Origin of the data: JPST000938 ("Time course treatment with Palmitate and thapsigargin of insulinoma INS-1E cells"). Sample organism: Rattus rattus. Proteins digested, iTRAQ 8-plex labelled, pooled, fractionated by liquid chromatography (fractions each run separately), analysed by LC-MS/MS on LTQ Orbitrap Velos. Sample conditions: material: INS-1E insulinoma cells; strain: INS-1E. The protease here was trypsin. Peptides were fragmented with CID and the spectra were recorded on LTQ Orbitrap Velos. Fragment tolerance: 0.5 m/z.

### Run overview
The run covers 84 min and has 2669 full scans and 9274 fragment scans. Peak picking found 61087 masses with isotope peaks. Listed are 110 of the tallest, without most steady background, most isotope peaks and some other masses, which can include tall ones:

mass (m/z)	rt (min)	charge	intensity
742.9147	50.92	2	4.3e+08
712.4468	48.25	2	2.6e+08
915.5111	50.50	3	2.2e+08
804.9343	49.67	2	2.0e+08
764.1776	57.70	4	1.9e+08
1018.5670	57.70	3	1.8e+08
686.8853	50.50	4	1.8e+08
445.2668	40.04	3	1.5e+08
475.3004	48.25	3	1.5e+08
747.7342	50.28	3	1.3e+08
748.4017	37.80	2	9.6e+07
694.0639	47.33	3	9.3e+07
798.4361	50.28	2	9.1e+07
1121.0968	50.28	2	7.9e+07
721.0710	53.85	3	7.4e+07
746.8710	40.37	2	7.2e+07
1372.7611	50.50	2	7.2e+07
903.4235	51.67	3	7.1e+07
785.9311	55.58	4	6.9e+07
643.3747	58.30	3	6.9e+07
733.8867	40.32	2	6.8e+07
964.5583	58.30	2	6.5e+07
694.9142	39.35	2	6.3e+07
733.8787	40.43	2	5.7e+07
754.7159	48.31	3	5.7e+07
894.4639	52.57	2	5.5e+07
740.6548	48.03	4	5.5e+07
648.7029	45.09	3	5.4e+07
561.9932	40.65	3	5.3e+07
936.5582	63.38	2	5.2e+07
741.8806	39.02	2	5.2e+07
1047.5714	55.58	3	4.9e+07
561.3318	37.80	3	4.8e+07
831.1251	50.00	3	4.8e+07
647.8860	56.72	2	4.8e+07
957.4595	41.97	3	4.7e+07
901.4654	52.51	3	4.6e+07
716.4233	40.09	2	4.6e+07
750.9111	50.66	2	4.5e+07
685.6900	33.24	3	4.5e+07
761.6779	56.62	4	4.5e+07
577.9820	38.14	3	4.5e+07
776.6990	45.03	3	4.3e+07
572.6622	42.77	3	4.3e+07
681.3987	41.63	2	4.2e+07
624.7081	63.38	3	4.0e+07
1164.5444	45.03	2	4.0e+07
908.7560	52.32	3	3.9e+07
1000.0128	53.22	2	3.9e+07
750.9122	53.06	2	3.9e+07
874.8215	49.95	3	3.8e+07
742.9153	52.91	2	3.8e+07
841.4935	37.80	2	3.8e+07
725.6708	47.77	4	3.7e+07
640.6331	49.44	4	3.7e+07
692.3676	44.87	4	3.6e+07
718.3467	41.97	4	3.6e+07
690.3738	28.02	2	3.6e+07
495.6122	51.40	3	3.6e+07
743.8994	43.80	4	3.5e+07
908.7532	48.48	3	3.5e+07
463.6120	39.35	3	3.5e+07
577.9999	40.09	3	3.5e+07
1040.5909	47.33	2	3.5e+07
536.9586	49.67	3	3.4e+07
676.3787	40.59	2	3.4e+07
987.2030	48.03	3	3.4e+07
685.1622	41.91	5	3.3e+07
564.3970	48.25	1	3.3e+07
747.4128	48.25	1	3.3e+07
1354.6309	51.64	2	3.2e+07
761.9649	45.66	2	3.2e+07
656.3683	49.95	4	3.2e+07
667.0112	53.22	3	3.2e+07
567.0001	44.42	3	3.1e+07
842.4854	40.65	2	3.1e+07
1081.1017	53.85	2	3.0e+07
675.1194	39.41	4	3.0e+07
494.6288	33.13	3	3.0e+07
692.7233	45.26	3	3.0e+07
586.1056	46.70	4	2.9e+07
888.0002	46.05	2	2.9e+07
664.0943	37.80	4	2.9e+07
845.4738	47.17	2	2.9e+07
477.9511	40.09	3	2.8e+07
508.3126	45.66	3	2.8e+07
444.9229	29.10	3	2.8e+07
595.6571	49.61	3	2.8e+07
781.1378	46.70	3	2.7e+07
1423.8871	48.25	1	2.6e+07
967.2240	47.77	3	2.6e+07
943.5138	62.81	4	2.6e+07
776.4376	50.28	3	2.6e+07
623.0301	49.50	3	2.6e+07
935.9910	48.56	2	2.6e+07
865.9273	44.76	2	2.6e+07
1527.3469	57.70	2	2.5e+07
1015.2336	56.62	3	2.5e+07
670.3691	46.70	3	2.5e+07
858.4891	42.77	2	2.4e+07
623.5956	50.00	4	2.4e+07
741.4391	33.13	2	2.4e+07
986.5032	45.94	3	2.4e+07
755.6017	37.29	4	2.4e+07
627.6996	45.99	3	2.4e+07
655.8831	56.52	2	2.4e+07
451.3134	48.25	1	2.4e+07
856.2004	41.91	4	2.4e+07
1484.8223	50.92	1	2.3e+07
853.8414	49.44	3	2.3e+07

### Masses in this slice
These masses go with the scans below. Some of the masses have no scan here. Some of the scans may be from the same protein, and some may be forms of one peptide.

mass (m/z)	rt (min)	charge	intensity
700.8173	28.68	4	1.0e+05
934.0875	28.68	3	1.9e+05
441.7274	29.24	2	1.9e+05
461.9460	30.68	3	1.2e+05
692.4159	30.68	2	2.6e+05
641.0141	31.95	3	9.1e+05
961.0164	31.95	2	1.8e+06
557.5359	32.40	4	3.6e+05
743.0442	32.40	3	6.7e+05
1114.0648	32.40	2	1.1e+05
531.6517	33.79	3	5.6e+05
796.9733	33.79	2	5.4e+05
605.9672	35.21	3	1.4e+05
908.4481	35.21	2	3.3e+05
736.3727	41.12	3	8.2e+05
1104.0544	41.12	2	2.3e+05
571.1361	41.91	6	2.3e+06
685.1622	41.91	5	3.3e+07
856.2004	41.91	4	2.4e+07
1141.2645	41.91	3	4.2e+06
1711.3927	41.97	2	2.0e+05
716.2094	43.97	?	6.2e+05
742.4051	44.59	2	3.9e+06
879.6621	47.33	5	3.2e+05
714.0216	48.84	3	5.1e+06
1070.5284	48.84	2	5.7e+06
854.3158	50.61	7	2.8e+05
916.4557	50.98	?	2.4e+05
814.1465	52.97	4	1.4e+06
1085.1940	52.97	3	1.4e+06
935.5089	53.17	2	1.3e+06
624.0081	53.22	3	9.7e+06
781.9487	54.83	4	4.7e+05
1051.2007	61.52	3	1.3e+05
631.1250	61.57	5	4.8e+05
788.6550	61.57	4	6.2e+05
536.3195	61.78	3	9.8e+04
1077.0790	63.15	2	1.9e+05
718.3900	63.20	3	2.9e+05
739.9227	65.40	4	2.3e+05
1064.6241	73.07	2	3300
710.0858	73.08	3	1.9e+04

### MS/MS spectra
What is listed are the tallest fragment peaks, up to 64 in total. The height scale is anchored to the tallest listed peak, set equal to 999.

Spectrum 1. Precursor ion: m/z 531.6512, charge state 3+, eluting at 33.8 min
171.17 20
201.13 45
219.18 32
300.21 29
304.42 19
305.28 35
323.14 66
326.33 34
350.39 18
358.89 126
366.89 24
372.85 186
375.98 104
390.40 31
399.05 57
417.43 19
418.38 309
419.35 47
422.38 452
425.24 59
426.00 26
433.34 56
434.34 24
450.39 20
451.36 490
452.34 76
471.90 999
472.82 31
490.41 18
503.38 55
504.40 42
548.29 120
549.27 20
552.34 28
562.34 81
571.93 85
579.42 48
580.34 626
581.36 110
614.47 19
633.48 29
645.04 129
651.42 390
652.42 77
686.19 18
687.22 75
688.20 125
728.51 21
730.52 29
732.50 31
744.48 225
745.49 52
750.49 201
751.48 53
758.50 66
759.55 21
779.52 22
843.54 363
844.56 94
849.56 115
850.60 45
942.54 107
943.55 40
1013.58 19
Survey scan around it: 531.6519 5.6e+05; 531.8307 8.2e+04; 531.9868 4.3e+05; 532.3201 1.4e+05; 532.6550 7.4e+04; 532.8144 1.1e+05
Possible identities:
1) (itraq8)-ENPVVVAEK(itraq8) [0.99]
From: AN1-type zinc finger protein 5 (Zfand5, B5DF11, Rattus norvegicus)
Annotated peaks: 451.36 is y1; 580.34 is y2; 651.42 is y3; 326.33 is y3^2; 750.49 is y4; 375.98 is y4^2; 849.56 is y5; 425.24 is y5^2; 548.29 is b2; 744.48 is b4; 372.85 is b4^2; 843.54 is b5; 422.38 is b5^2; 942.54 is b6; 471.90 is b6^2; 1013.58 is b7; 433.34 is y1-H2O; 562.34 is y2-H2O; 633.48 is y3-H2O; 732.50 is y4-H2O; 452.34 is y1+i; 549.27 is b2+i; 581.36 is y2+i; 652.42 is y3+i; 745.49 is b4+i; 751.48 is y4+i; 844.56 is b5+i; 850.60 is y5+i; 943.55 is b6+i

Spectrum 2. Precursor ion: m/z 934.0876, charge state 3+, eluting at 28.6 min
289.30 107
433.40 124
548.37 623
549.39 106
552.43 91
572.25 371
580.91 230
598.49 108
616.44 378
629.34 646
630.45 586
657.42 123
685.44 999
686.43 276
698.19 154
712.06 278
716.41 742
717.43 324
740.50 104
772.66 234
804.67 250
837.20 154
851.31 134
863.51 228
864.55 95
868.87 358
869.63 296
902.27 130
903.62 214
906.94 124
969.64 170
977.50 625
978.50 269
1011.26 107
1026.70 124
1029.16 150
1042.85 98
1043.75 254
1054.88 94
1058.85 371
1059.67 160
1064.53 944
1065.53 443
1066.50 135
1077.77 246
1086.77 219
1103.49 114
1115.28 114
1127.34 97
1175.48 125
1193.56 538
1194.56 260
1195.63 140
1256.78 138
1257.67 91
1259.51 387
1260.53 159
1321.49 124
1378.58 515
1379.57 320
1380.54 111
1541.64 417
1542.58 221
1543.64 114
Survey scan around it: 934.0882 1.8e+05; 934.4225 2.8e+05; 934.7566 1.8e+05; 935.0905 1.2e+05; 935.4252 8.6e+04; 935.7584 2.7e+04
Possible identities:
1) (itraq8)-QDHPSSM(ox)GVYGQESGGFSGPGENR [0.99]
From: EWS RNA-binding protein 1 (Ewsr1, A0A140UHY3, Rattus norvegicus)
Annotated peaks: 289.30 is y2; 572.25 is y5; 629.34 is y6; 716.41 is y7; 863.51 is y8; 977.50 is y10; 1064.53 is y11; 1193.56 is y12; 1321.49 is y13; 1378.58 is y14; 1541.64 is y15; 1058.85 is y21^2; 1127.34 is y22^2; 433.40 is b1; 548.37 is b2; 685.44 is b3; 1103.49 is b7; 552.43 is b7^2; 580.91 is b8^2; 1259.51 is b9; 712.06 is b10^2; 740.50 is b11^2; 804.67 is b12^2; 868.87 is b13^2; 969.64 is b16^2; 1086.77 is b18^2; 1115.28 is b19^2; 1256.78 is b22^2; 903.62 is b14-H2O^2; 1077.77 is b18-H2O^2; 657.42 is a3; 549.39 is b2+i; 686.43 is b3+i; 717.43 is y7+i; 864.55 is y8+i; 978.50 is y10+i; 1065.53 is y11+i; 1194.56 is y12+i; 1260.53 is b9+i; 1379.57 is y14+i; 1542.58 is y15+i

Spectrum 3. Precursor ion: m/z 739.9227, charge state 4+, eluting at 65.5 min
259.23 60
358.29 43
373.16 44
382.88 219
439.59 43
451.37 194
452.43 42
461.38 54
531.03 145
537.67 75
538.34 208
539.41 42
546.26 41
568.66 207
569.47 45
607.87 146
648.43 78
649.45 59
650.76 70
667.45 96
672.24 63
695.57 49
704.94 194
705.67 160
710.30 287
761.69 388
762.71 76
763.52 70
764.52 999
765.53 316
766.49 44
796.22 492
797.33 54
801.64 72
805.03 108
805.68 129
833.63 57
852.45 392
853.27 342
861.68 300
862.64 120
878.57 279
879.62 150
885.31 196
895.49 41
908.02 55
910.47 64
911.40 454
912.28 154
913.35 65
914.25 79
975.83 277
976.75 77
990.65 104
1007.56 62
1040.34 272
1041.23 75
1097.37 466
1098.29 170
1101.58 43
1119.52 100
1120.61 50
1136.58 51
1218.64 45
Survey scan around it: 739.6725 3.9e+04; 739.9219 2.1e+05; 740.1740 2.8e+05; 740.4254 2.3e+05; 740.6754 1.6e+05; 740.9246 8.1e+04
Possible identities:
1) (itraq8)-K(itraq8)AIVDC(cam)IISIVEENPESK(itraq8) [0.99]
From: Coatomer subunit gamma-2 (Copg2, D4ABY2, Rattus norvegicus)
Annotated peaks: 451.37 is y1; 538.34 is y2; 667.45 is y3; 764.52 is y4; 382.88 is y4^2; 878.57 is y5; 1007.56 is y6; 1136.58 is y7; 461.38 is b3^2; 568.66 is b5^2; 648.43 is b6^2; 704.94 is b7^2; 761.69 is b8^2; 805.03 is b9^2; 861.68 is b10^2; 975.83 is b12^2; 1040.34 is b13^2; 1097.37 is b14^2; 990.65 is y6-NH3; 1119.52 is y7-NH3; 1218.64 is y8-NH3; 796.22 is b9-H2O^2; 911.40 is b11^2 or y13^2; 452.43 is y1+i; 539.41 is y2+i; 765.53 is y4+i; 879.62 is y5+i; 1120.61 is y7-NH3+i

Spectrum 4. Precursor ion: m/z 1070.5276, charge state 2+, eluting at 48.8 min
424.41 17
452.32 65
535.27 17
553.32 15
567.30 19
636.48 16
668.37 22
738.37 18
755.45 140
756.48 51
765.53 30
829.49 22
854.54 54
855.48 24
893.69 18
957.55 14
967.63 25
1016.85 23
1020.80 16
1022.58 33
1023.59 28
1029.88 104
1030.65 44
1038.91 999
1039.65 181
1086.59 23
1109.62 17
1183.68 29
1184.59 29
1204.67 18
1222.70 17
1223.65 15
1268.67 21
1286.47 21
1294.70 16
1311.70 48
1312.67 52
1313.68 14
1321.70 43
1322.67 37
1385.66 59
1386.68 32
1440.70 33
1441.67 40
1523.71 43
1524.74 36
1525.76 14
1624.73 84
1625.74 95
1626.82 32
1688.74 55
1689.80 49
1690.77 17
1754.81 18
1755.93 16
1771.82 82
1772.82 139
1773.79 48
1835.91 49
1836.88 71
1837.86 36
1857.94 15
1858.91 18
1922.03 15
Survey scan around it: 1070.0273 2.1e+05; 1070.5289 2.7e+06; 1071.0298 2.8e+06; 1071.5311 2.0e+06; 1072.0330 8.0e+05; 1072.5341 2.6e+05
Possible identities:
1) (itraq8)-FTM(ox)EQESLVSTYTQR [0.99]
From: A-kinase anchor protein SPHKAP (Sphkap, P0C6C0, Rattus norvegicus)
Annotated peaks: 567.30 is y4; 668.37 is y5; 755.45 is y6; 854.54 is y7; 967.63 is y8; 1183.68 is y10; 1311.70 is y11; 1440.70 is y12; 1688.74 is y14; 452.32 is b1; 829.49 is b4; 957.55 is b5; 1086.59 is b6; 1286.47 is b8; 1385.66 is b9; 1268.67 is b8-H2O; 756.48 is y6+i; 855.48 is y7+i; 1386.68 is b9+i; 1689.80 is y14+i

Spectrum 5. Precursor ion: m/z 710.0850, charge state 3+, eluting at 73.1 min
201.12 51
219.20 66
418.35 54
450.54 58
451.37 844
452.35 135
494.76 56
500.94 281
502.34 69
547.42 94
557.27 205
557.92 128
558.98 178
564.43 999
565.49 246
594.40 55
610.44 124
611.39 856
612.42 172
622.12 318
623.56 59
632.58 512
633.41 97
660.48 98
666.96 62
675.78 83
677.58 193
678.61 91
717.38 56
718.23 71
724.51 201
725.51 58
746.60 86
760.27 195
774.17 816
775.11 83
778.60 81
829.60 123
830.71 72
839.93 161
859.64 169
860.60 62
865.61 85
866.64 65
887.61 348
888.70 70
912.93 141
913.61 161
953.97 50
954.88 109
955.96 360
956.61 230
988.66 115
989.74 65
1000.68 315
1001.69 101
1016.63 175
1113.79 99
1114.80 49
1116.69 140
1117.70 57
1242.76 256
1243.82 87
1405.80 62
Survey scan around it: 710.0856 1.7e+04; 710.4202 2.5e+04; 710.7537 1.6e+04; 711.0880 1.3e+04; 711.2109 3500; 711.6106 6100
Possible identities:
1) (itraq8)-LEQALEQFSTLLK(itraq8) [0.99]
From: Spectrin repeat containing nuclear envelope protein 1 (Syne1, A0ABK0LBQ4, Rattus norvegicus)
Annotated peaks: 451.37 is y1; 564.43 is y2; 677.58 is y3; 778.60 is y4; 865.61 is y5; 418.35 is b1; 547.42 is b2; 746.60 is b4; 859.64 is b5; 988.66 is b6; 494.76 is b6^2; 1116.69 is b7; 558.98 is b7^2; 632.58 is b8^2; 675.78 is b9^2; 839.93 is b12^2; 660.48 is y3-NH3; 623.56 is b8-H2O^2; 666.96 is b9-H2O^2; 717.38 is b10-H2O^2; 774.17 is b11-H2O^2; 452.35 is y1+i; 565.49 is y2+i; 678.61 is y3+i; 860.60 is b5+i; 989.74 is b6+i; 1117.70 is b7+i

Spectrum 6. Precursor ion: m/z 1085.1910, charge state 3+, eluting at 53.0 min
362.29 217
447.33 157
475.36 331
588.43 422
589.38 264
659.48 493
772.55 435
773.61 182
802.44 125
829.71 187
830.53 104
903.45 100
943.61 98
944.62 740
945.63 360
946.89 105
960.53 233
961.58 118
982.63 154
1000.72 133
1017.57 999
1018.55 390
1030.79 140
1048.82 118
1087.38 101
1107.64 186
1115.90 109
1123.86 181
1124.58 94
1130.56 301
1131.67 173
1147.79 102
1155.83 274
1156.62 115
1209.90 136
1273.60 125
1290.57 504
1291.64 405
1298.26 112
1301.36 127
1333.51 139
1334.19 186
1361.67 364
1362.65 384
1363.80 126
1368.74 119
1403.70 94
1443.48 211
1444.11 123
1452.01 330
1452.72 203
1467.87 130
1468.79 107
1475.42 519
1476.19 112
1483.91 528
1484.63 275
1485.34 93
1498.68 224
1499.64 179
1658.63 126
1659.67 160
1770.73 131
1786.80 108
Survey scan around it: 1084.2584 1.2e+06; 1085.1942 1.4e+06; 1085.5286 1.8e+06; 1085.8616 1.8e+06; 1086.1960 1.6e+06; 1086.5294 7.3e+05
Possible identities:
1) (itraq8)-GLLALGDYM(ox)NVQC(cam)HAC(cam)IGGTNVGEDIR [0.99]
From: Eukaryotic initiation factor 4A-III (Eif4a3, Q3B8Q2, Rattus norvegicus)
Annotated peaks: 589.38 is y5; 802.44 is y7; 903.45 is y8; 960.53 is y9; 1017.57 is y10; 1130.56 is y11; 1290.57 is y12; 1498.68 is y14; 1658.63 is y15; 1786.80 is y16; 943.61 is y17^2; 1000.72 is y18^2; 1155.83 is y20^2; 1298.26 is y23^2; 362.29 is b1; 475.36 is b2; 588.43 is b3; 659.48 is b4; 772.55 is b5; 944.62 is b7; 1107.64 is b8; 1368.74 is b10; 1467.87 is b11; 946.89 is b14^2; 982.63 is b15^2; 1147.79 is b18^2; 1483.91 is b25^2; 1273.60 is y12-NH3; 447.33 is a2; 829.71 is b6 or y15^2; 1333.51 is b22^2 or y24^2; 1361.67 is y13 or b23^2; 773.61 is b5+i; 945.63 is b7+i; 961.58 is y9+i; 1018.55 is y10+i; 1131.67 is y11+i; 1291.64 is y12+i; 1468.79 is b11+i; 1499.64 is y14+i; 1659.67 is y15+i

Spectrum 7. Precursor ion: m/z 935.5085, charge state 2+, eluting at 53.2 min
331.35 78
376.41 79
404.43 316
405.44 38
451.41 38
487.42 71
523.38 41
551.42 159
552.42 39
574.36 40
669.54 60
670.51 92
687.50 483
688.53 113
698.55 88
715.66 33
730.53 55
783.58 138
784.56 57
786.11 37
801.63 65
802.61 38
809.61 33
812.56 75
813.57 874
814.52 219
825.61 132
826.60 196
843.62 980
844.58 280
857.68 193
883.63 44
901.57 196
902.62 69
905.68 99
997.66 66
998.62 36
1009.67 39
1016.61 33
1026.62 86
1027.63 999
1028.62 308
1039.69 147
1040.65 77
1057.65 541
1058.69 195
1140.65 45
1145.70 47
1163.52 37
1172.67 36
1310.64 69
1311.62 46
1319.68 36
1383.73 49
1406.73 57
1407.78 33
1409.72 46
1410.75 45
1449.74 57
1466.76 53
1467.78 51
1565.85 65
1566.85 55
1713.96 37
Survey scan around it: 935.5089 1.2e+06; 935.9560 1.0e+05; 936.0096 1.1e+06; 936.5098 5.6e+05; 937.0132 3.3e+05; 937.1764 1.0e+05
Possible identities:
1) (itraq8)-VFFDVDIGGERVGR [0.99]
From: Peptidyl-prolyl cis-trans isomerase D (Ppid, Q6DGG0, Rattus norvegicus)
Annotated peaks: 331.35 is y3; 487.42 is y4; 730.53 is y7; 843.62 is y8; 1057.65 is y10; 1172.67 is y11; 1319.68 is y12; 1466.76 is y13; 404.43 is b1; 551.42 is b2; 698.55 is b3; 813.57 is b4; 1027.63 is b6; 1140.65 is b7; 1383.73 is b10; 825.61 is y8-H2O; 826.60 is y8-NH3; 1039.69 is y10-H2O; 1449.74 is y13-NH3; 1009.67 is b6-H2O; 376.41 is a1; 523.38 is a2; 670.51 is a3; 405.44 is b1+i; 552.42 is b2+i; 814.52 is b4+i; 844.58 is y8+i; 1028.62 is b6+i; 1058.69 is y10+i; 1467.78 is y13+i

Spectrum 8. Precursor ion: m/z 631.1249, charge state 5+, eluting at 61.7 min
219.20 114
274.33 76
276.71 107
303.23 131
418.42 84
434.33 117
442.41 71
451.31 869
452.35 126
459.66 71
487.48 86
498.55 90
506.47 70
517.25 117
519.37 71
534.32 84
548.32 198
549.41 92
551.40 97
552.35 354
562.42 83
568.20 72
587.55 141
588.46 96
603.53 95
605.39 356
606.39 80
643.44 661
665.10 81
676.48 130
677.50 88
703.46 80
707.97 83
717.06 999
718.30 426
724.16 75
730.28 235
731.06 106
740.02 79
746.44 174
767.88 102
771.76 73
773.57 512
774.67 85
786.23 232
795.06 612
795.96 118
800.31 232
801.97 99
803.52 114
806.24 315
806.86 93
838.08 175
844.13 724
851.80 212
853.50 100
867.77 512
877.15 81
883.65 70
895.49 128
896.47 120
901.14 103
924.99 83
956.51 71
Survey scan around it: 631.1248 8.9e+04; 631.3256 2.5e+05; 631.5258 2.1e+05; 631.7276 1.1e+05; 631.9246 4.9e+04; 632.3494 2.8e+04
Possible identities:
1) (itraq8)-EAGLAHLC(cam)EFIEDC(cam)EHTVLATK(itraq8) [0.99]
From: Coatomer subunit gamma-2 (Copg2, D4ABY2, Rattus norvegicus)
Annotated peaks: 451.31 is y1; 552.35 is y2; 276.71 is y2^2; 418.42 is y5^2; 562.42 is b3; 746.44 is b5; 883.65 is b6; 442.41 is b6^2; 643.44 is b9^2; 717.06 is b10^2; 773.57 is b11^2; 838.08 is b12^2; 895.49 is b13^2; 806.24 is b18^3; 844.13 is b19^3; 867.77 is b20^3; 434.33 is b1 or y1-NH3; 534.32 is a3 or y2-H2O; 452.35 is y1+i

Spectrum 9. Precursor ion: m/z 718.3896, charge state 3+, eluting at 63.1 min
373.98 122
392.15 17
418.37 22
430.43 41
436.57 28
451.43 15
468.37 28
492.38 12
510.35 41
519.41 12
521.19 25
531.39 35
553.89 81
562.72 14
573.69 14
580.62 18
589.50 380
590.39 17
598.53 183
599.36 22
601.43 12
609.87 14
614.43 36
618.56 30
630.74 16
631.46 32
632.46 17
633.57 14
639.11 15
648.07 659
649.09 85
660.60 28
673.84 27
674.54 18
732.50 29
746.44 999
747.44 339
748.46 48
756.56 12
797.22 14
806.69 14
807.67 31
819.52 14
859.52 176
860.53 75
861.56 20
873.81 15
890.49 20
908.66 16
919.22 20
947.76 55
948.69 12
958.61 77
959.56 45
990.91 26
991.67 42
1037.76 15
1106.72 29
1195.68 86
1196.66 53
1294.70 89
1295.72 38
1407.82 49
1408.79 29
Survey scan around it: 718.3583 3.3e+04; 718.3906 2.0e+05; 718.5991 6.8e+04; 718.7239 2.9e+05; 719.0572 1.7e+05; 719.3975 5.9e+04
Possible identities:
1) (itraq8)-LIEFTESAVIPQW(diox)QR [0.85]
2) something unlisted [0.15]
From: Alanine--tRNA ligase, mitochondrial (Aars2, D3ZX08, Rattus norvegicus)
Annotated peaks: 521.19 is y3; 746.44 is y5; 373.98 is y5^2; 859.52 is y6; 430.43 is y6^2; 958.61 is y7; 673.84 is y11^2; 418.37 is b1; 531.39 is b2; 1195.68 is b8; 598.53 is b8^2; 1294.70 is b9; 648.07 is b9^2; 1407.82 is b10; 614.43 is y10-H2O^2; 890.49 is b5-H2O; 1106.72 is b7-H2O; 553.89 is b7-H2O^2; 589.50 is b8-H2O^2; 860.53 is y6+i; 959.56 is y7+i; 1196.66 is b8+i; 1295.72 is b9+i; 1408.79 is b10+i

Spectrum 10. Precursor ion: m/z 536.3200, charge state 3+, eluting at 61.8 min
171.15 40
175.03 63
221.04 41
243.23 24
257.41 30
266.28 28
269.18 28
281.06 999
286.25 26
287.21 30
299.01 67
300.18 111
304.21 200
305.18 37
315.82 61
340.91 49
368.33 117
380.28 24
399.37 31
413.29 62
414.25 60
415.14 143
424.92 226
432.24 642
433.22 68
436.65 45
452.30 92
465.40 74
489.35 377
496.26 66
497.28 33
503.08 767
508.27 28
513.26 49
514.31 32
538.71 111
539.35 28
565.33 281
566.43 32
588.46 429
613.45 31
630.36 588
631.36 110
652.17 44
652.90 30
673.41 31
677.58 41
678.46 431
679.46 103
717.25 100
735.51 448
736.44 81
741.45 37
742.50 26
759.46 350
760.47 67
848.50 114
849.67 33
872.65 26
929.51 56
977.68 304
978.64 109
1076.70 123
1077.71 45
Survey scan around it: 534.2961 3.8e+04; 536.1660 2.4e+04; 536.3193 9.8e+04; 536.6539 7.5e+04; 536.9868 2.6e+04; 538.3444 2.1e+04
Possible identities:
1) (itraq8)-FLIGLEVVQER [0.99]
From: A-kinase anchor protein SPHKAP (Sphkap, P0C6C0, Rattus norvegicus)
Annotated peaks: 304.21 is y2; 432.24 is y3; 266.28 is y4^2; 630.36 is y5; 315.82 is y5^2; 759.46 is y6; 380.28 is y6^2; 872.65 is y7; 929.51 is y8; 465.40 is y8^2; 452.30 is b1; 565.33 is b2; 678.46 is b3; 735.51 is b4; 368.33 is b4^2; 848.50 is b5; 424.92 is b5^2; 977.68 is b6; 489.35 is b6^2; 1076.70 is b7; 538.71 is b7^2; 588.46 is b8^2; 717.25 is b10^2; 286.25 is y2-H2O; 287.21 is y2-NH3; 415.14 is y3-NH3; 741.45 is y6-H2O; 433.22 is y3+i; 566.43 is b2+i; 631.36 is y5+i; 679.46 is b3+i; 736.44 is b4+i; 760.47 is y6+i; 849.67 is b5+i; 978.64 is b6+i; 1077.71 is b7+i

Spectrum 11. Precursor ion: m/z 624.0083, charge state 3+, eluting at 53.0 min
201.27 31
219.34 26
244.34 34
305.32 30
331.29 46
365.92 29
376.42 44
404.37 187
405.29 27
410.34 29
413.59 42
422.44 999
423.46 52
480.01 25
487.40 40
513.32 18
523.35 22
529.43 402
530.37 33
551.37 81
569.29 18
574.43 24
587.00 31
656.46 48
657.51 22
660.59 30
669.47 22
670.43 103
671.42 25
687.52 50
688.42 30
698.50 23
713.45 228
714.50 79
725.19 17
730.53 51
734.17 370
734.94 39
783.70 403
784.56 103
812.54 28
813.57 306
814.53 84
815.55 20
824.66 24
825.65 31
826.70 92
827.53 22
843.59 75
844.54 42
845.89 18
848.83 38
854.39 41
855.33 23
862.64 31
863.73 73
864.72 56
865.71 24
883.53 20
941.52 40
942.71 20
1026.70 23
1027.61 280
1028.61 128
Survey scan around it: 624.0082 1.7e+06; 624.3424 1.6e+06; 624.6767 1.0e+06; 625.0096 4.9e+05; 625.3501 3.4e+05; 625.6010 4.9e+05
Same neutral mass as scan 7, at another charge and at about the same time. The peaks in common include scan 7's b2, b3, b4, b6, y3, y4, y7 and y8.
Possible identities:
1) (itraq8)-VFFDVDIGGERVGR [0.99]
From: Peptidyl-prolyl cis-trans isomerase D (Ppid, Q6DGG0, Rattus norvegicus)
Annotated peaks: 331.29 is y3; 487.40 is y4; 730.53 is y7; 365.92 is y7^2; 843.59 is y8; 422.44 is y8^2; 480.01 is y9^2; 529.43 is y10^2; 587.00 is y11^2; 660.59 is y12^2; 734.17 is y13^2; 404.37 is b1; 551.37 is b2; 698.50 is b3; 813.57 is b4; 1027.61 is b6; 656.46 is y6-NH3; 713.45 is y7-NH3; 376.42 is a1; 523.35 is a2; 670.43 is a3; 405.29 is b1+i; 657.51 is y6-NH3+i; 714.50 is y7-NH3+i; 814.53 is b4+i; 844.54 is y8+i; 1028.61 is b6+i

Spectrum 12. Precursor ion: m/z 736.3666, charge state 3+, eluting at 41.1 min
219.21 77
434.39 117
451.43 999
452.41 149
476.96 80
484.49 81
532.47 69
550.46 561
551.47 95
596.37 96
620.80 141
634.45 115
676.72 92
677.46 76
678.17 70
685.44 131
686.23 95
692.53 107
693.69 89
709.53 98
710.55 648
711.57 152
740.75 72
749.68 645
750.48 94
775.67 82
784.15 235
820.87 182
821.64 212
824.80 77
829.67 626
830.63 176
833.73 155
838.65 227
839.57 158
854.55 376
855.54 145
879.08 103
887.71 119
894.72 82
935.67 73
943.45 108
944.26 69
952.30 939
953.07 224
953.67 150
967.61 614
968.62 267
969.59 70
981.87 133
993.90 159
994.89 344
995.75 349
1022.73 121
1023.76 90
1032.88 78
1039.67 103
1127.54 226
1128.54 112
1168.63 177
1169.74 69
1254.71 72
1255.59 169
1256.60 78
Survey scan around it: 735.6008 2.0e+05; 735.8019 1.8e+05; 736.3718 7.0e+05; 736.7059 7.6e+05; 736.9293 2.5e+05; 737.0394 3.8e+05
Possible identities:
1) (itraq8)-GSFEELC(cam)QNQC(cam)VK(itraq8) [0.90]
From: Long-chain-fatty-acid--CoA ligase 5 (Acsl5, O88813, Rattus norvegicus)
Annotated peaks: 451.43 is y1; 550.46 is y2; 710.55 is y3; 838.65 is y4; 476.96 is y5^2; 620.80 is y7^2; 677.46 is y8^2; 596.37 is b3; 854.55 is b5; 967.61 is b6; 484.49 is b6^2; 1127.54 is b7; 1255.59 is b8; 685.44 is b9^2; 749.68 is b10^2; 829.67 is b11^2; 879.08 is b12^2; 434.39 is y1-NH3; 692.53 is y3-H2O; 935.67 is y5-NH3; 452.41 is y1+i; 551.47 is y2+i; 711.57 is y3+i; 839.57 is y4+i; 855.54 is b5+i; 968.62 is b6+i; 1128.54 is b7+i; 1256.60 is b8+i

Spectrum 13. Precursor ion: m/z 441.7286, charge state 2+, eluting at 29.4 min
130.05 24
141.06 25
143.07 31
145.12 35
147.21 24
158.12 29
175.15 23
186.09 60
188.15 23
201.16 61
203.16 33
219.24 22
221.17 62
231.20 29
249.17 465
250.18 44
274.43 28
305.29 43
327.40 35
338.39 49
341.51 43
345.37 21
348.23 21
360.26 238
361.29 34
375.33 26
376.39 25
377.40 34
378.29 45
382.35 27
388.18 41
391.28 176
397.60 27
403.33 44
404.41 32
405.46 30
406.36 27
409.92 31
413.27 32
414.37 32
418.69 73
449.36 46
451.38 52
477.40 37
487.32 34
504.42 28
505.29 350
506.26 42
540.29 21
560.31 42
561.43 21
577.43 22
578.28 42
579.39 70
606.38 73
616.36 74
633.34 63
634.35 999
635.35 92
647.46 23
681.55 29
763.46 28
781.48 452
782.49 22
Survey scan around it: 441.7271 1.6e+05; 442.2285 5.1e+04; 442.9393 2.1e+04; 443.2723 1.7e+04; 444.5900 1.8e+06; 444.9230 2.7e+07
Possible identities: unidentified

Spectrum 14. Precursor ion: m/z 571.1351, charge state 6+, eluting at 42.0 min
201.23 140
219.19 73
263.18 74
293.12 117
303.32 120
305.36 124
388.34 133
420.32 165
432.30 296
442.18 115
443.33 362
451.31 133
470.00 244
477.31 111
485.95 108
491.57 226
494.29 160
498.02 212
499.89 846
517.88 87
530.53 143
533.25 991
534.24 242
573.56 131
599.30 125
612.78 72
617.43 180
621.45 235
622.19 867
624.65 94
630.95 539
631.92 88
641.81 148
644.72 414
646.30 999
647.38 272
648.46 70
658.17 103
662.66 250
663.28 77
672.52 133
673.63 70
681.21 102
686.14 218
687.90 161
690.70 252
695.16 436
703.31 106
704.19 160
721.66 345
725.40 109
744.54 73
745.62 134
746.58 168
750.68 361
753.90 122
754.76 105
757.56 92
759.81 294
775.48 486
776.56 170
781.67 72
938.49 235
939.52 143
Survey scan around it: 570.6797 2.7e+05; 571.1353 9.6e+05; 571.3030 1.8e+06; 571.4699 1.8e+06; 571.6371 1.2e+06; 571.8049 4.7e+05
Possible identities:
1) (itraq8)-HQEGEIFDTEK(itraq8)EK(itraq8)YEITEQR [0.99]
From: Large ribosomal subunit protein eL6 (Rpl6, P21533, Rattus norvegicus)
Annotated peaks: 303.32 is y2; 432.30 is y3; 533.25 is y4; 646.30 is y5; 775.48 is y6; 388.34 is y6^2; 938.49 is y7; 470.00 is y7^2; 686.14 is y8^2; 750.68 is y9^2; 644.72 is y10^3; 721.66 is y12^3; 442.18 is b1; 443.33 is b5^2; 499.89 is b6^2; 573.56 is b7^2; 630.95 is b8^2; 534.24 is y4+i; 647.38 is y5+i; 776.56 is y6+i; 939.52 is y7+i

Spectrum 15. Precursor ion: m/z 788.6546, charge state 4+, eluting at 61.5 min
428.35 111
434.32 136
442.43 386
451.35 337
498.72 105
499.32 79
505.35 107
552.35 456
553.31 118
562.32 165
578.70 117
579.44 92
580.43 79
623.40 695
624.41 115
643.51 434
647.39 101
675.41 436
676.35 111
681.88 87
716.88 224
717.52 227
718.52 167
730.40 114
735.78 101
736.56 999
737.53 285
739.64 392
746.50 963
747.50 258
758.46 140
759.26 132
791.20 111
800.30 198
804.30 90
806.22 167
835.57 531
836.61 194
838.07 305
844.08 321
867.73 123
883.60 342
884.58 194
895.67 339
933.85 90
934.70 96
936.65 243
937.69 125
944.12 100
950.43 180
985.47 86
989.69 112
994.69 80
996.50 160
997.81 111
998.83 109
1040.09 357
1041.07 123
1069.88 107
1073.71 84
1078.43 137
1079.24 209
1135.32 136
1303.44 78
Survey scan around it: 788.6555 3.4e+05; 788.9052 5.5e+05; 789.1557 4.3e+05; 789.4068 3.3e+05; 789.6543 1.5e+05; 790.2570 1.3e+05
Same neutral mass as scan 8, at another charge and at about the same time. Shared peaks include scan 8's b6^2, b9^2, b10^2, b12^2, b13^2, b19^3, y1 and y2.
Possible identities:
1) (itraq8)-EAGLAHLC(cam)EFIEDC(cam)EHTVLATK(itraq8) [0.99]
From: Coatomer subunit gamma-2 (Copg2, D4ABY2, Rattus norvegicus)
Annotated peaks: 451.35 is y1; 552.35 is y2; 623.40 is y3; 736.56 is y4; 835.57 is y5; 936.65 is y6; 1073.71 is y7; 681.88 is y9^2; 1078.43 is y15^2; 1135.32 is y16^2; 434.32 is b1; 505.35 is b2; 562.32 is b3; 675.41 is b4; 746.50 is b5; 883.60 is b6; 442.43 is b6^2; 996.50 is b7; 643.51 is b9^2; 716.88 is b10^2; 838.07 is b12^2; 895.67 is b13^2; 1040.09 is b15^2; 844.08 is b19^3; 989.69 is y14-H2O^2; 647.39 is a4; 739.64 is b16^3 or y10^2; 553.31 is y2+i; 624.41 is y3+i; 676.35 is b4+i; 737.53 is y4+i; 747.50 is b5+i; 836.61 is y5+i; 884.58 is b6+i; 937.69 is y6+i

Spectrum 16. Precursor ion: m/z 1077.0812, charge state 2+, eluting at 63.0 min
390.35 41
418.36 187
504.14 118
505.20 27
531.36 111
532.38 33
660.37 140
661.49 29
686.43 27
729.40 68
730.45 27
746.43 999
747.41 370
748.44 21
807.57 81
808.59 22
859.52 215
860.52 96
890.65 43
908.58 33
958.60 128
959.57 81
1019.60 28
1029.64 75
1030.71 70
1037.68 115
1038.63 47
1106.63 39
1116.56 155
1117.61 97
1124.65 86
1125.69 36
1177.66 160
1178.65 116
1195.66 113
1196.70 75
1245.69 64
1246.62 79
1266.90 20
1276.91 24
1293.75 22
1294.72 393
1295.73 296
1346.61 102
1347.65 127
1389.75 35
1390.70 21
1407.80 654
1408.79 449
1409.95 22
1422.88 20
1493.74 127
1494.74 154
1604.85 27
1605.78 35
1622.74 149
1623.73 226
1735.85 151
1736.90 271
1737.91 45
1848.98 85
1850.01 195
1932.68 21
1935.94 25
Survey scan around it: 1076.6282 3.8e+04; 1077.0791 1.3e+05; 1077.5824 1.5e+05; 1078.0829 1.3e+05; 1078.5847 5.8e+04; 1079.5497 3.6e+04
The same neutral mass as scan 9, in a different charge state and at about the same time. Shared peaks include that scan's b1, b2, b8, b9, b10, y5, y6 and y7.
Possible identities:
1) (itraq8)-LIEFTESAVIPQW(diox)QR [0.85]
2) something unlisted [0.15]
From: Alanine--tRNA ligase, mitochondrial (Aars2, D3ZX08, Rattus norvegicus)
Annotated peaks: 746.43 is y5; 859.52 is y6; 958.60 is y7; 1029.64 is y8; 1116.56 is y9; 1245.69 is y10; 1346.61 is y11; 1493.74 is y12; 1622.74 is y13; 1735.85 is y14; 418.36 is b1; 531.36 is b2; 660.37 is b3; 807.57 is b4; 908.58 is b5; 1037.68 is b6; 1124.65 is b7; 1195.66 is b8; 1294.72 is b9; 1407.80 is b10; 504.14 is y3-NH3; 729.40 is y5-NH3; 1605.78 is y13-NH3; 890.65 is b5-H2O; 1019.60 is b6-H2O; 1106.63 is b7-H2O; 1177.66 is b8-H2O; 1389.75 is b10-H2O; 390.35 is a1; 505.20 is y3-NH3+i; 532.38 is b2+i; 661.49 is b3+i; 730.45 is y5-NH3+i; 747.41 is y5+i; 808.59 is b4+i; 860.52 is y6+i; 959.57 is y7+i; 1038.63 is b6+i; 1117.61 is y9+i; 1125.69 is b7+i; 1178.65 is b8-H2O+i; 1196.70 is b8+i; 1295.73 is b9+i; 1390.70 is b10-H2O+i; 1408.79 is b10+i

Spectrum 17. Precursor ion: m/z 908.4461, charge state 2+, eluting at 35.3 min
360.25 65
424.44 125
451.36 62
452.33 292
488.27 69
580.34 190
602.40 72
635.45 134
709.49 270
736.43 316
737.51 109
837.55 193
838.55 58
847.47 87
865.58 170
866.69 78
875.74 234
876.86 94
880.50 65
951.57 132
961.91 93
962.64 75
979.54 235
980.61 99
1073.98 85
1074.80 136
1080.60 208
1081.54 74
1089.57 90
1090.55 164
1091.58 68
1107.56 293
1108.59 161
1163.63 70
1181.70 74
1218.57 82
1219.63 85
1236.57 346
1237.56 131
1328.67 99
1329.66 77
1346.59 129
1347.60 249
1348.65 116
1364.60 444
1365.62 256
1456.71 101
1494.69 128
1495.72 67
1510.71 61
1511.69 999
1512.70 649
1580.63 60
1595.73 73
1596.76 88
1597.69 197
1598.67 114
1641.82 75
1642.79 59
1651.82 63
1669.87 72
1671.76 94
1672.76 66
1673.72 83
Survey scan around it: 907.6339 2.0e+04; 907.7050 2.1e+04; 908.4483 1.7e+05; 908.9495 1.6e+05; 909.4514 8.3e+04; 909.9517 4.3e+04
Possible identities:
1) (itraq8)-FQEQNETFQANR [0.99]
From: Golgin subfamily A member 1 (Golga1, A6JEW1, Rattus norvegicus)
Annotated peaks: 360.25 is y3; 488.27 is y4; 635.45 is y5; 736.43 is y6; 865.58 is y7; 979.54 is y8; 1107.56 is y9; 1236.57 is y10; 1364.60 is y11; 452.33 is b1; 580.34 is b2; 709.49 is b3; 837.55 is b4; 951.57 is b5; 1080.60 is b6; 1181.70 is b7; 1328.67 is b8; 1456.71 is b9; 1641.82 is b11; 847.47 is y7-H2O; 962.64 is y8-NH3; 1089.57 is y9-H2O; 1090.55 is y9-NH3; 1218.57 is y10-H2O; 1219.63 is y10-NH3; 1346.59 is y11-H2O; 1347.60 is y11-NH3; 1163.63 is b7-H2O; 1510.71 is b10-NH3; 424.44 is a1 or y7-H2O^2; 737.51 is y6+i; 838.55 is b4+i; 866.69 is y7+i; 980.61 is y8+i; 1081.54 is b6+i; 1091.58 is y9-NH3+i; 1108.59 is y9+i; 1237.56 is y10+i; 1329.66 is b8+i; 1348.65 is y11-NH3+i; 1365.62 is y11+i; 1642.79 is b11+i

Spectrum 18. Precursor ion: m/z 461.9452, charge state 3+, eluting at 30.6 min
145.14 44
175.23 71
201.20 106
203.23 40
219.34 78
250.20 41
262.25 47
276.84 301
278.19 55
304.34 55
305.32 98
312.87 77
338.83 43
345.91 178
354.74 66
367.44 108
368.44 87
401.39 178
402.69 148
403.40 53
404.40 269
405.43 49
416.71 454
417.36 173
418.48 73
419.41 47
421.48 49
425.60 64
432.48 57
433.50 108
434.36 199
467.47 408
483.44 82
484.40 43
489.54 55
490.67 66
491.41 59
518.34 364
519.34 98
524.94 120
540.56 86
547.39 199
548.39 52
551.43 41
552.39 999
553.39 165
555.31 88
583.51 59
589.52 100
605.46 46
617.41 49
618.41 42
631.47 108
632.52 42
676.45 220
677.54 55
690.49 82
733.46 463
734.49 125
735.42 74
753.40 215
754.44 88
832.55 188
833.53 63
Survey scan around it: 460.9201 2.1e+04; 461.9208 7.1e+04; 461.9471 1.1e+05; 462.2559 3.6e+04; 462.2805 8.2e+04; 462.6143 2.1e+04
Possible identities:
1) (itraq8)-EIEGVTK(itraq8) [0.95]
From: Exocyst complex component 4 (Exoc4, Q62824, Rattus norvegicus)
Annotated peaks: 552.39 is y2; 276.84 is y2^2; 354.74 is y4^2; 434.36 is b1; 547.39 is b2; 676.45 is b3; 733.46 is b4; 367.44 is b4^2; 832.55 is b5; 416.71 is b5^2; 467.47 is b6^2; 690.49 is y4-H2O; 345.91 is y4-H2O^2; 548.39 is b2+i; 553.39 is y2+i; 677.54 is b3+i; 734.49 is b4+i; 833.53 is b5+i

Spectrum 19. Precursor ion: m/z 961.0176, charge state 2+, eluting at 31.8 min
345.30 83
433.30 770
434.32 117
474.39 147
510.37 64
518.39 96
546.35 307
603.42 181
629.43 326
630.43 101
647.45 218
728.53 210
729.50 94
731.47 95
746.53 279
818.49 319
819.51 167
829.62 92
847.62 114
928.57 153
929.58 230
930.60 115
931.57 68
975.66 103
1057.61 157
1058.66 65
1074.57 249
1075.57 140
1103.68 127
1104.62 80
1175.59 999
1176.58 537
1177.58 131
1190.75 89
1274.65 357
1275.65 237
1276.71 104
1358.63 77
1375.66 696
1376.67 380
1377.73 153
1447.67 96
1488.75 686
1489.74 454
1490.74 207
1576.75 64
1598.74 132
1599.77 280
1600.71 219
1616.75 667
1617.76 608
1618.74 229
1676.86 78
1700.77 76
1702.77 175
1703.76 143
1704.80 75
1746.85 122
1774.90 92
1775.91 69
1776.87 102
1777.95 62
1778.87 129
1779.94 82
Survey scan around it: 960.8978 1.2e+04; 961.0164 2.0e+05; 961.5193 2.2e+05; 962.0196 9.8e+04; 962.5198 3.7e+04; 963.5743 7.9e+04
Possible identities:
1) (itraq8)-QLTVTQQSQEEVAR [0.99]
From: Huntingtin interacting protein 1 related (Hip1r, F1LML7, Rattus norvegicus)
Annotated peaks: 345.30 is y3; 474.39 is y4; 603.42 is y5; 731.47 is y6; 818.49 is y7; 1074.57 is y9; 1175.59 is y10; 1274.65 is y11; 1375.66 is y12; 1488.75 is y13; 433.30 is b1; 546.35 is b2; 647.45 is b3; 746.53 is b4; 847.62 is b5; 975.66 is b6; 1103.68 is b7; 1190.75 is b8; 1447.67 is b10; 1576.75 is b11; 1746.85 is b13; 928.57 is y8-H2O; 1057.61 is y9-NH3; 1358.63 is y12-NH3; 629.43 is b3-H2O; 728.53 is b4-H2O; 829.62 is b5-H2O; 518.39 is a2; 434.32 is b1+i; 1058.66 is y9-NH3+i; 1075.57 is y9+i; 1104.62 is b7+i; 1176.58 is y10+i; 1275.65 is y11+i; 1376.67 is y12+i; 1489.74 is y13+i

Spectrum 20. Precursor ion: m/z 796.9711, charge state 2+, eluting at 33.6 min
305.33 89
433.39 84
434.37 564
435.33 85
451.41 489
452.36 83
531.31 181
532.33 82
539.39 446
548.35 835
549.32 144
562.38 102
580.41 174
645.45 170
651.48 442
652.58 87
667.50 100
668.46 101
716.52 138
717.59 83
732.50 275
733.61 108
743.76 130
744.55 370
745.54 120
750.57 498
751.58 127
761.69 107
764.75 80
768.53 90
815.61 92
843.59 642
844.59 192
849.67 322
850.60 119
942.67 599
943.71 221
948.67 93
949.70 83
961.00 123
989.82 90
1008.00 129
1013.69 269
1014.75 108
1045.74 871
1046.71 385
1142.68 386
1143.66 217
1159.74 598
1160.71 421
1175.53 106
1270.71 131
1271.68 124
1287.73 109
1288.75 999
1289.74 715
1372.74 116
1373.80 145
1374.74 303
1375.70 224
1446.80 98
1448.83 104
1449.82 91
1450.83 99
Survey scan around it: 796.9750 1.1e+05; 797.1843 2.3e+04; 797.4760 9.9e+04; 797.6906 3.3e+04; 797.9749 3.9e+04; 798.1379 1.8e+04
The same neutral mass as scan 1, in a different charge state and at about the same time. Recurring here: that scan's b5, b6, b7, y1, y2, y3, y4 and y5.
Possible identities:
1) (itraq8)-ENPVVVAEK(itraq8) [0.99]
From: AN1-type zinc finger protein 5 (Zfand5, B5DF11, Rattus norvegicus)
Annotated peaks: 451.41 is y1; 580.41 is y2; 651.48 is y3; 750.57 is y4; 849.67 is y5; 948.67 is y6; 1045.74 is y7; 1159.74 is y8; 434.37 is b1; 548.35 is b2; 645.45 is b3; 744.55 is b4; 843.59 is b5; 942.67 is b6; 1013.69 is b7; 1142.68 is b8; 433.39 is y1-H2O; 732.50 is y4-H2O; 531.31 is b2-NH3; 716.52 is a4; 815.61 is a5; 435.33 is b1+i; 452.36 is y1+i; 532.33 is b2-NH3+i; 549.32 is b2+i; 652.58 is y3+i; 733.61 is y4-H2O+i; 745.54 is b4+i; 751.58 is y4+i; 844.59 is b5+i; 850.60 is y5+i; 943.71 is b6+i; 1014.75 is b7+i; 1046.71 is y7+i; 1143.66 is b8+i; 1160.71 is y8+i

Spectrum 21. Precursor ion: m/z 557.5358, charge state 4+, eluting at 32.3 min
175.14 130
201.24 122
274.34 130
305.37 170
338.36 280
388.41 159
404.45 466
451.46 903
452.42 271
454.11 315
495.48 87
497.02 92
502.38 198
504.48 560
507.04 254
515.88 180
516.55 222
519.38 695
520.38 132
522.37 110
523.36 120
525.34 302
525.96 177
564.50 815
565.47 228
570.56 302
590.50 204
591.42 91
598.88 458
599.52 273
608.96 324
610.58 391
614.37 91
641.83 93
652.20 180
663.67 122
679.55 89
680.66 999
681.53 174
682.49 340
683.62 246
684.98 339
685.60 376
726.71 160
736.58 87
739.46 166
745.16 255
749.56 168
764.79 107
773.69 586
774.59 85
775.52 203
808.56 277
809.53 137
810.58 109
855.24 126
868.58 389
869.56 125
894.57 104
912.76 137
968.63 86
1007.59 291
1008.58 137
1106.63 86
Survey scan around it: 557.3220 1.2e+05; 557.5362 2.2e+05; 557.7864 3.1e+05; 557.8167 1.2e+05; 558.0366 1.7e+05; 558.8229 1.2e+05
Possible identities:
1) (itraq8)-VDYGEYM(ox)DK(itraq8)NNVR [0.99]
From: Single-stranded DNA-binding protein, mitochondrial (Ssbp1, P28042, Rattus norvegicus)
Annotated peaks: 175.14 is y1; 274.34 is y2; 388.41 is y3; 502.38 is y4; 525.34 is y6^2; 598.88 is y7^2; 680.66 is y8^2; 454.11 is y8^3; 745.16 is y9^2; 773.69 is y10^2; 570.56 is y11^3; 912.76 is y12^2; 608.96 is y12^3; 404.45 is b1; 519.38 is b2; 682.49 is b3; 739.46 is b4; 868.58 is b5; 968.63 is b11-H2O^2; 516.55 is b6^2 or y6-H2O^2; 520.38 is b2+i; 869.56 is b5+i

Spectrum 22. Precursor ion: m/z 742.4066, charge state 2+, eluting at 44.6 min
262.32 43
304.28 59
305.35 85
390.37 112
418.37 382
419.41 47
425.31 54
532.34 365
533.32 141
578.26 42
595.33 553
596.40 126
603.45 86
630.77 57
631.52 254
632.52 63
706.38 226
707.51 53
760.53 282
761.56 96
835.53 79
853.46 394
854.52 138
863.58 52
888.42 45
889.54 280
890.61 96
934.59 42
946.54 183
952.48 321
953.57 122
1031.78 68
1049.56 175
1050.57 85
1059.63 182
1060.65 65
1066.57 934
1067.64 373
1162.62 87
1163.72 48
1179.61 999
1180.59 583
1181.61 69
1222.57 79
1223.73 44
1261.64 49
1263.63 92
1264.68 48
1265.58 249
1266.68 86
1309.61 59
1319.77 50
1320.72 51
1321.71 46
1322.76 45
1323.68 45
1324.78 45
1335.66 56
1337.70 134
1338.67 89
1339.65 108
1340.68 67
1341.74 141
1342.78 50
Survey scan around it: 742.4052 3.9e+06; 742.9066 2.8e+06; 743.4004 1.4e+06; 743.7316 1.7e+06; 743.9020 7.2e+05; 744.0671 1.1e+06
Possible identities:
1) (itraq8)-LNVEEGLYSR [0.99]
From: Glycosyltransferase 8 domain-containing protein 1 (Glt8d1, Q6AYF6, Rattus norvegicus)
Annotated peaks: 262.32 is y2; 425.31 is y3; 595.33 is y5; 853.46 is y7; 952.48 is y8; 1066.57 is y9; 418.37 is b1; 532.34 is b2; 631.52 is b3; 760.53 is b4; 889.54 is b5; 946.54 is b6; 1059.63 is b7; 1222.57 is b8; 1309.61 is b9; 578.26 is y5-NH3; 706.38 is y6-H2O; 835.53 is y7-H2O; 934.59 is y8-H2O; 1049.56 is y9-NH3; 390.37 is a1; 603.45 is a3; 419.41 is b1+i; 533.32 is b2+i; 596.40 is y5+i; 632.52 is b3+i; 707.51 is y6-H2O+i; 761.56 is b4+i; 854.52 is y7+i; 890.61 is b5+i; 953.57 is y8+i; 1050.57 is y9-NH3+i; 1060.65 is b7+i; 1067.64 is y9+i; 1223.73 is b8+i

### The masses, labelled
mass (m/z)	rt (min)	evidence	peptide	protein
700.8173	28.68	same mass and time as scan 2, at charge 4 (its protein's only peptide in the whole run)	(itraq8)-QDHPSSM(ox)GVYGQESGGFSGPGENR	Ewsr1 (rests on one peptide)
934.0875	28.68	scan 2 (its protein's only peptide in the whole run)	(itraq8)-QDHPSSM(ox)GVYGQESGGFSGPGENR	Ewsr1 (rests on one peptide)
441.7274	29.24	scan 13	unknown	-
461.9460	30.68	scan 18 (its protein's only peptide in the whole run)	(itraq8)-EIEGVTK(itraq8)	Exoc4 (rests on one peptide)
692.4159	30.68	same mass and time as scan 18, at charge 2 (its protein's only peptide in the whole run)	(itraq8)-EIEGVTK(itraq8)	Exoc4 (rests on one peptide)
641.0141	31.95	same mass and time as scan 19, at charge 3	(itraq8)-QLTVTQQSQEEVAR	Hip1r
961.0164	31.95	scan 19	(itraq8)-QLTVTQQSQEEVAR	Hip1r
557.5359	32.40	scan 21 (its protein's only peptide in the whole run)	(itraq8)-VDYGEYM(ox)DK(itraq8)NNVR	Ssbp1 (rests on one peptide)
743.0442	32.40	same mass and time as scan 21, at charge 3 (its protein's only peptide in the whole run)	(itraq8)-VDYGEYM(ox)DK(itraq8)NNVR	Ssbp1 (rests on one peptide)
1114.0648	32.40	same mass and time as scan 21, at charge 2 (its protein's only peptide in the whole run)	(itraq8)-VDYGEYM(ox)DK(itraq8)NNVR	Ssbp1 (rests on one peptide)
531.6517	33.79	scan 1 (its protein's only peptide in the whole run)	(itraq8)-ENPVVVAEK(itraq8)	Zfand5 (rests on one peptide)
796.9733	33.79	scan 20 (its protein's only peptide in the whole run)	(itraq8)-ENPVVVAEK(itraq8)	Zfand5 (rests on one peptide)
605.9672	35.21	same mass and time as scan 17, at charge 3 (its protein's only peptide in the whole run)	(itraq8)-FQEQNETFQANR	Golga1 (rests on one peptide)
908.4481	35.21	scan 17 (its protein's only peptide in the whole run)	(itraq8)-FQEQNETFQANR	Golga1 (rests on one peptide)
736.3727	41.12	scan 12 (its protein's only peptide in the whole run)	(itraq8)-GSFEELC(cam)QNQC(cam)VK(itraq8)	Acsl5 (rests on one peptide)
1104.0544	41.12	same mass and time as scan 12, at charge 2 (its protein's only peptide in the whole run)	(itraq8)-GSFEELC(cam)QNQC(cam)VK(itraq8)	Acsl5 (rests on one peptide)
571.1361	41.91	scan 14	(itraq8)-HQEGEIFDTEK(itraq8)EK(itraq8)YEITEQR	Rpl6
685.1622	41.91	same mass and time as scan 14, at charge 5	(itraq8)-HQEGEIFDTEK(itraq8)EK(itraq8)YEITEQR	Rpl6
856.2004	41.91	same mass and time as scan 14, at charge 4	(itraq8)-HQEGEIFDTEK(itraq8)EK(itraq8)YEITEQR	Rpl6
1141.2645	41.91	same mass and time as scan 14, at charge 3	(itraq8)-HQEGEIFDTEK(itraq8)EK(itraq8)YEITEQR	Rpl6
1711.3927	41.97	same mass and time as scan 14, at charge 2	(itraq8)-HQEGEIFDTEK(itraq8)EK(itraq8)YEITEQR	Rpl6
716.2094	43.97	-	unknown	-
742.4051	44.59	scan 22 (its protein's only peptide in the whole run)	(itraq8)-LNVEEGLYSR	Glt8d1 (rests on one peptide)
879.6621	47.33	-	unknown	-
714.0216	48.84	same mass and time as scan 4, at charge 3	(itraq8)-FTM(ox)EQESLVSTYTQR	Sphkap
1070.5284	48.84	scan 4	(itraq8)-FTM(ox)EQESLVSTYTQR	Sphkap
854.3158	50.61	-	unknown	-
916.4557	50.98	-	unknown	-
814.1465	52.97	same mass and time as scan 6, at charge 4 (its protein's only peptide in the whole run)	(itraq8)-GLLALGDYM(ox)NVQC(cam)HAC(cam)IGGTNVGEDIR	Eif4a3 (rests on one peptide)
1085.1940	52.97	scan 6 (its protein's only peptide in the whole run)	(itraq8)-GLLALGDYM(ox)NVQC(cam)HAC(cam)IGGTNVGEDIR	Eif4a3 (rests on one peptide)
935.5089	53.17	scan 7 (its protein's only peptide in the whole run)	(itraq8)-VFFDVDIGGERVGR	Ppid (rests on one peptide)
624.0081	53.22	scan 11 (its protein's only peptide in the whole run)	(itraq8)-VFFDVDIGGERVGR	Ppid (rests on one peptide)
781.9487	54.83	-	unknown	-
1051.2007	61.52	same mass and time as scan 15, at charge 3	(itraq8)-EAGLAHLC(cam)EFIEDC(cam)EHTVLATK(itraq8)	Copg2
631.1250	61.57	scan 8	(itraq8)-EAGLAHLC(cam)EFIEDC(cam)EHTVLATK(itraq8)	Copg2
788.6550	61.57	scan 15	(itraq8)-EAGLAHLC(cam)EFIEDC(cam)EHTVLATK(itraq8)	Copg2
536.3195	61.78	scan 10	(itraq8)-FLIGLEVVQER	Sphkap
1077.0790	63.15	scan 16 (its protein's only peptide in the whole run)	(itraq8)-LIEFTESAVIPQW(diox)QR	Aars2 (rests on one peptide)
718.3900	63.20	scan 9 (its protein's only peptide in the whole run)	(itraq8)-LIEFTESAVIPQW(diox)QR	Aars2 (rests on one peptide)
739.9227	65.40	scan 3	(itraq8)-K(itraq8)AIVDC(cam)IISIVEENPESK(itraq8)	Copg2
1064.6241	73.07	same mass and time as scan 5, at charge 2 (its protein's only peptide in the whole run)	(itraq8)-LEQALEQFSTLLK(itraq8)	Syne1 (rests on one peptide)
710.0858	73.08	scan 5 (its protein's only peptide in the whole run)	(itraq8)-LEQALEQFSTLLK(itraq8)	Syne1 (rests on one peptide)

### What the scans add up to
- Scans 3, 8 and 15: 2 peptides of Coatomer subunit gamma-2 (Copg2, D4ABY2, Rattus norvegicus). These scans cover residues 414-453 of its 715 residues.
- Scans 4 and 10: 2 peptides of A-kinase anchor protein SPHKAP (Sphkap, P0C6C0, Rattus norvegicus). These scans cover residues 176-186 and 511-525 of its 1683 residues.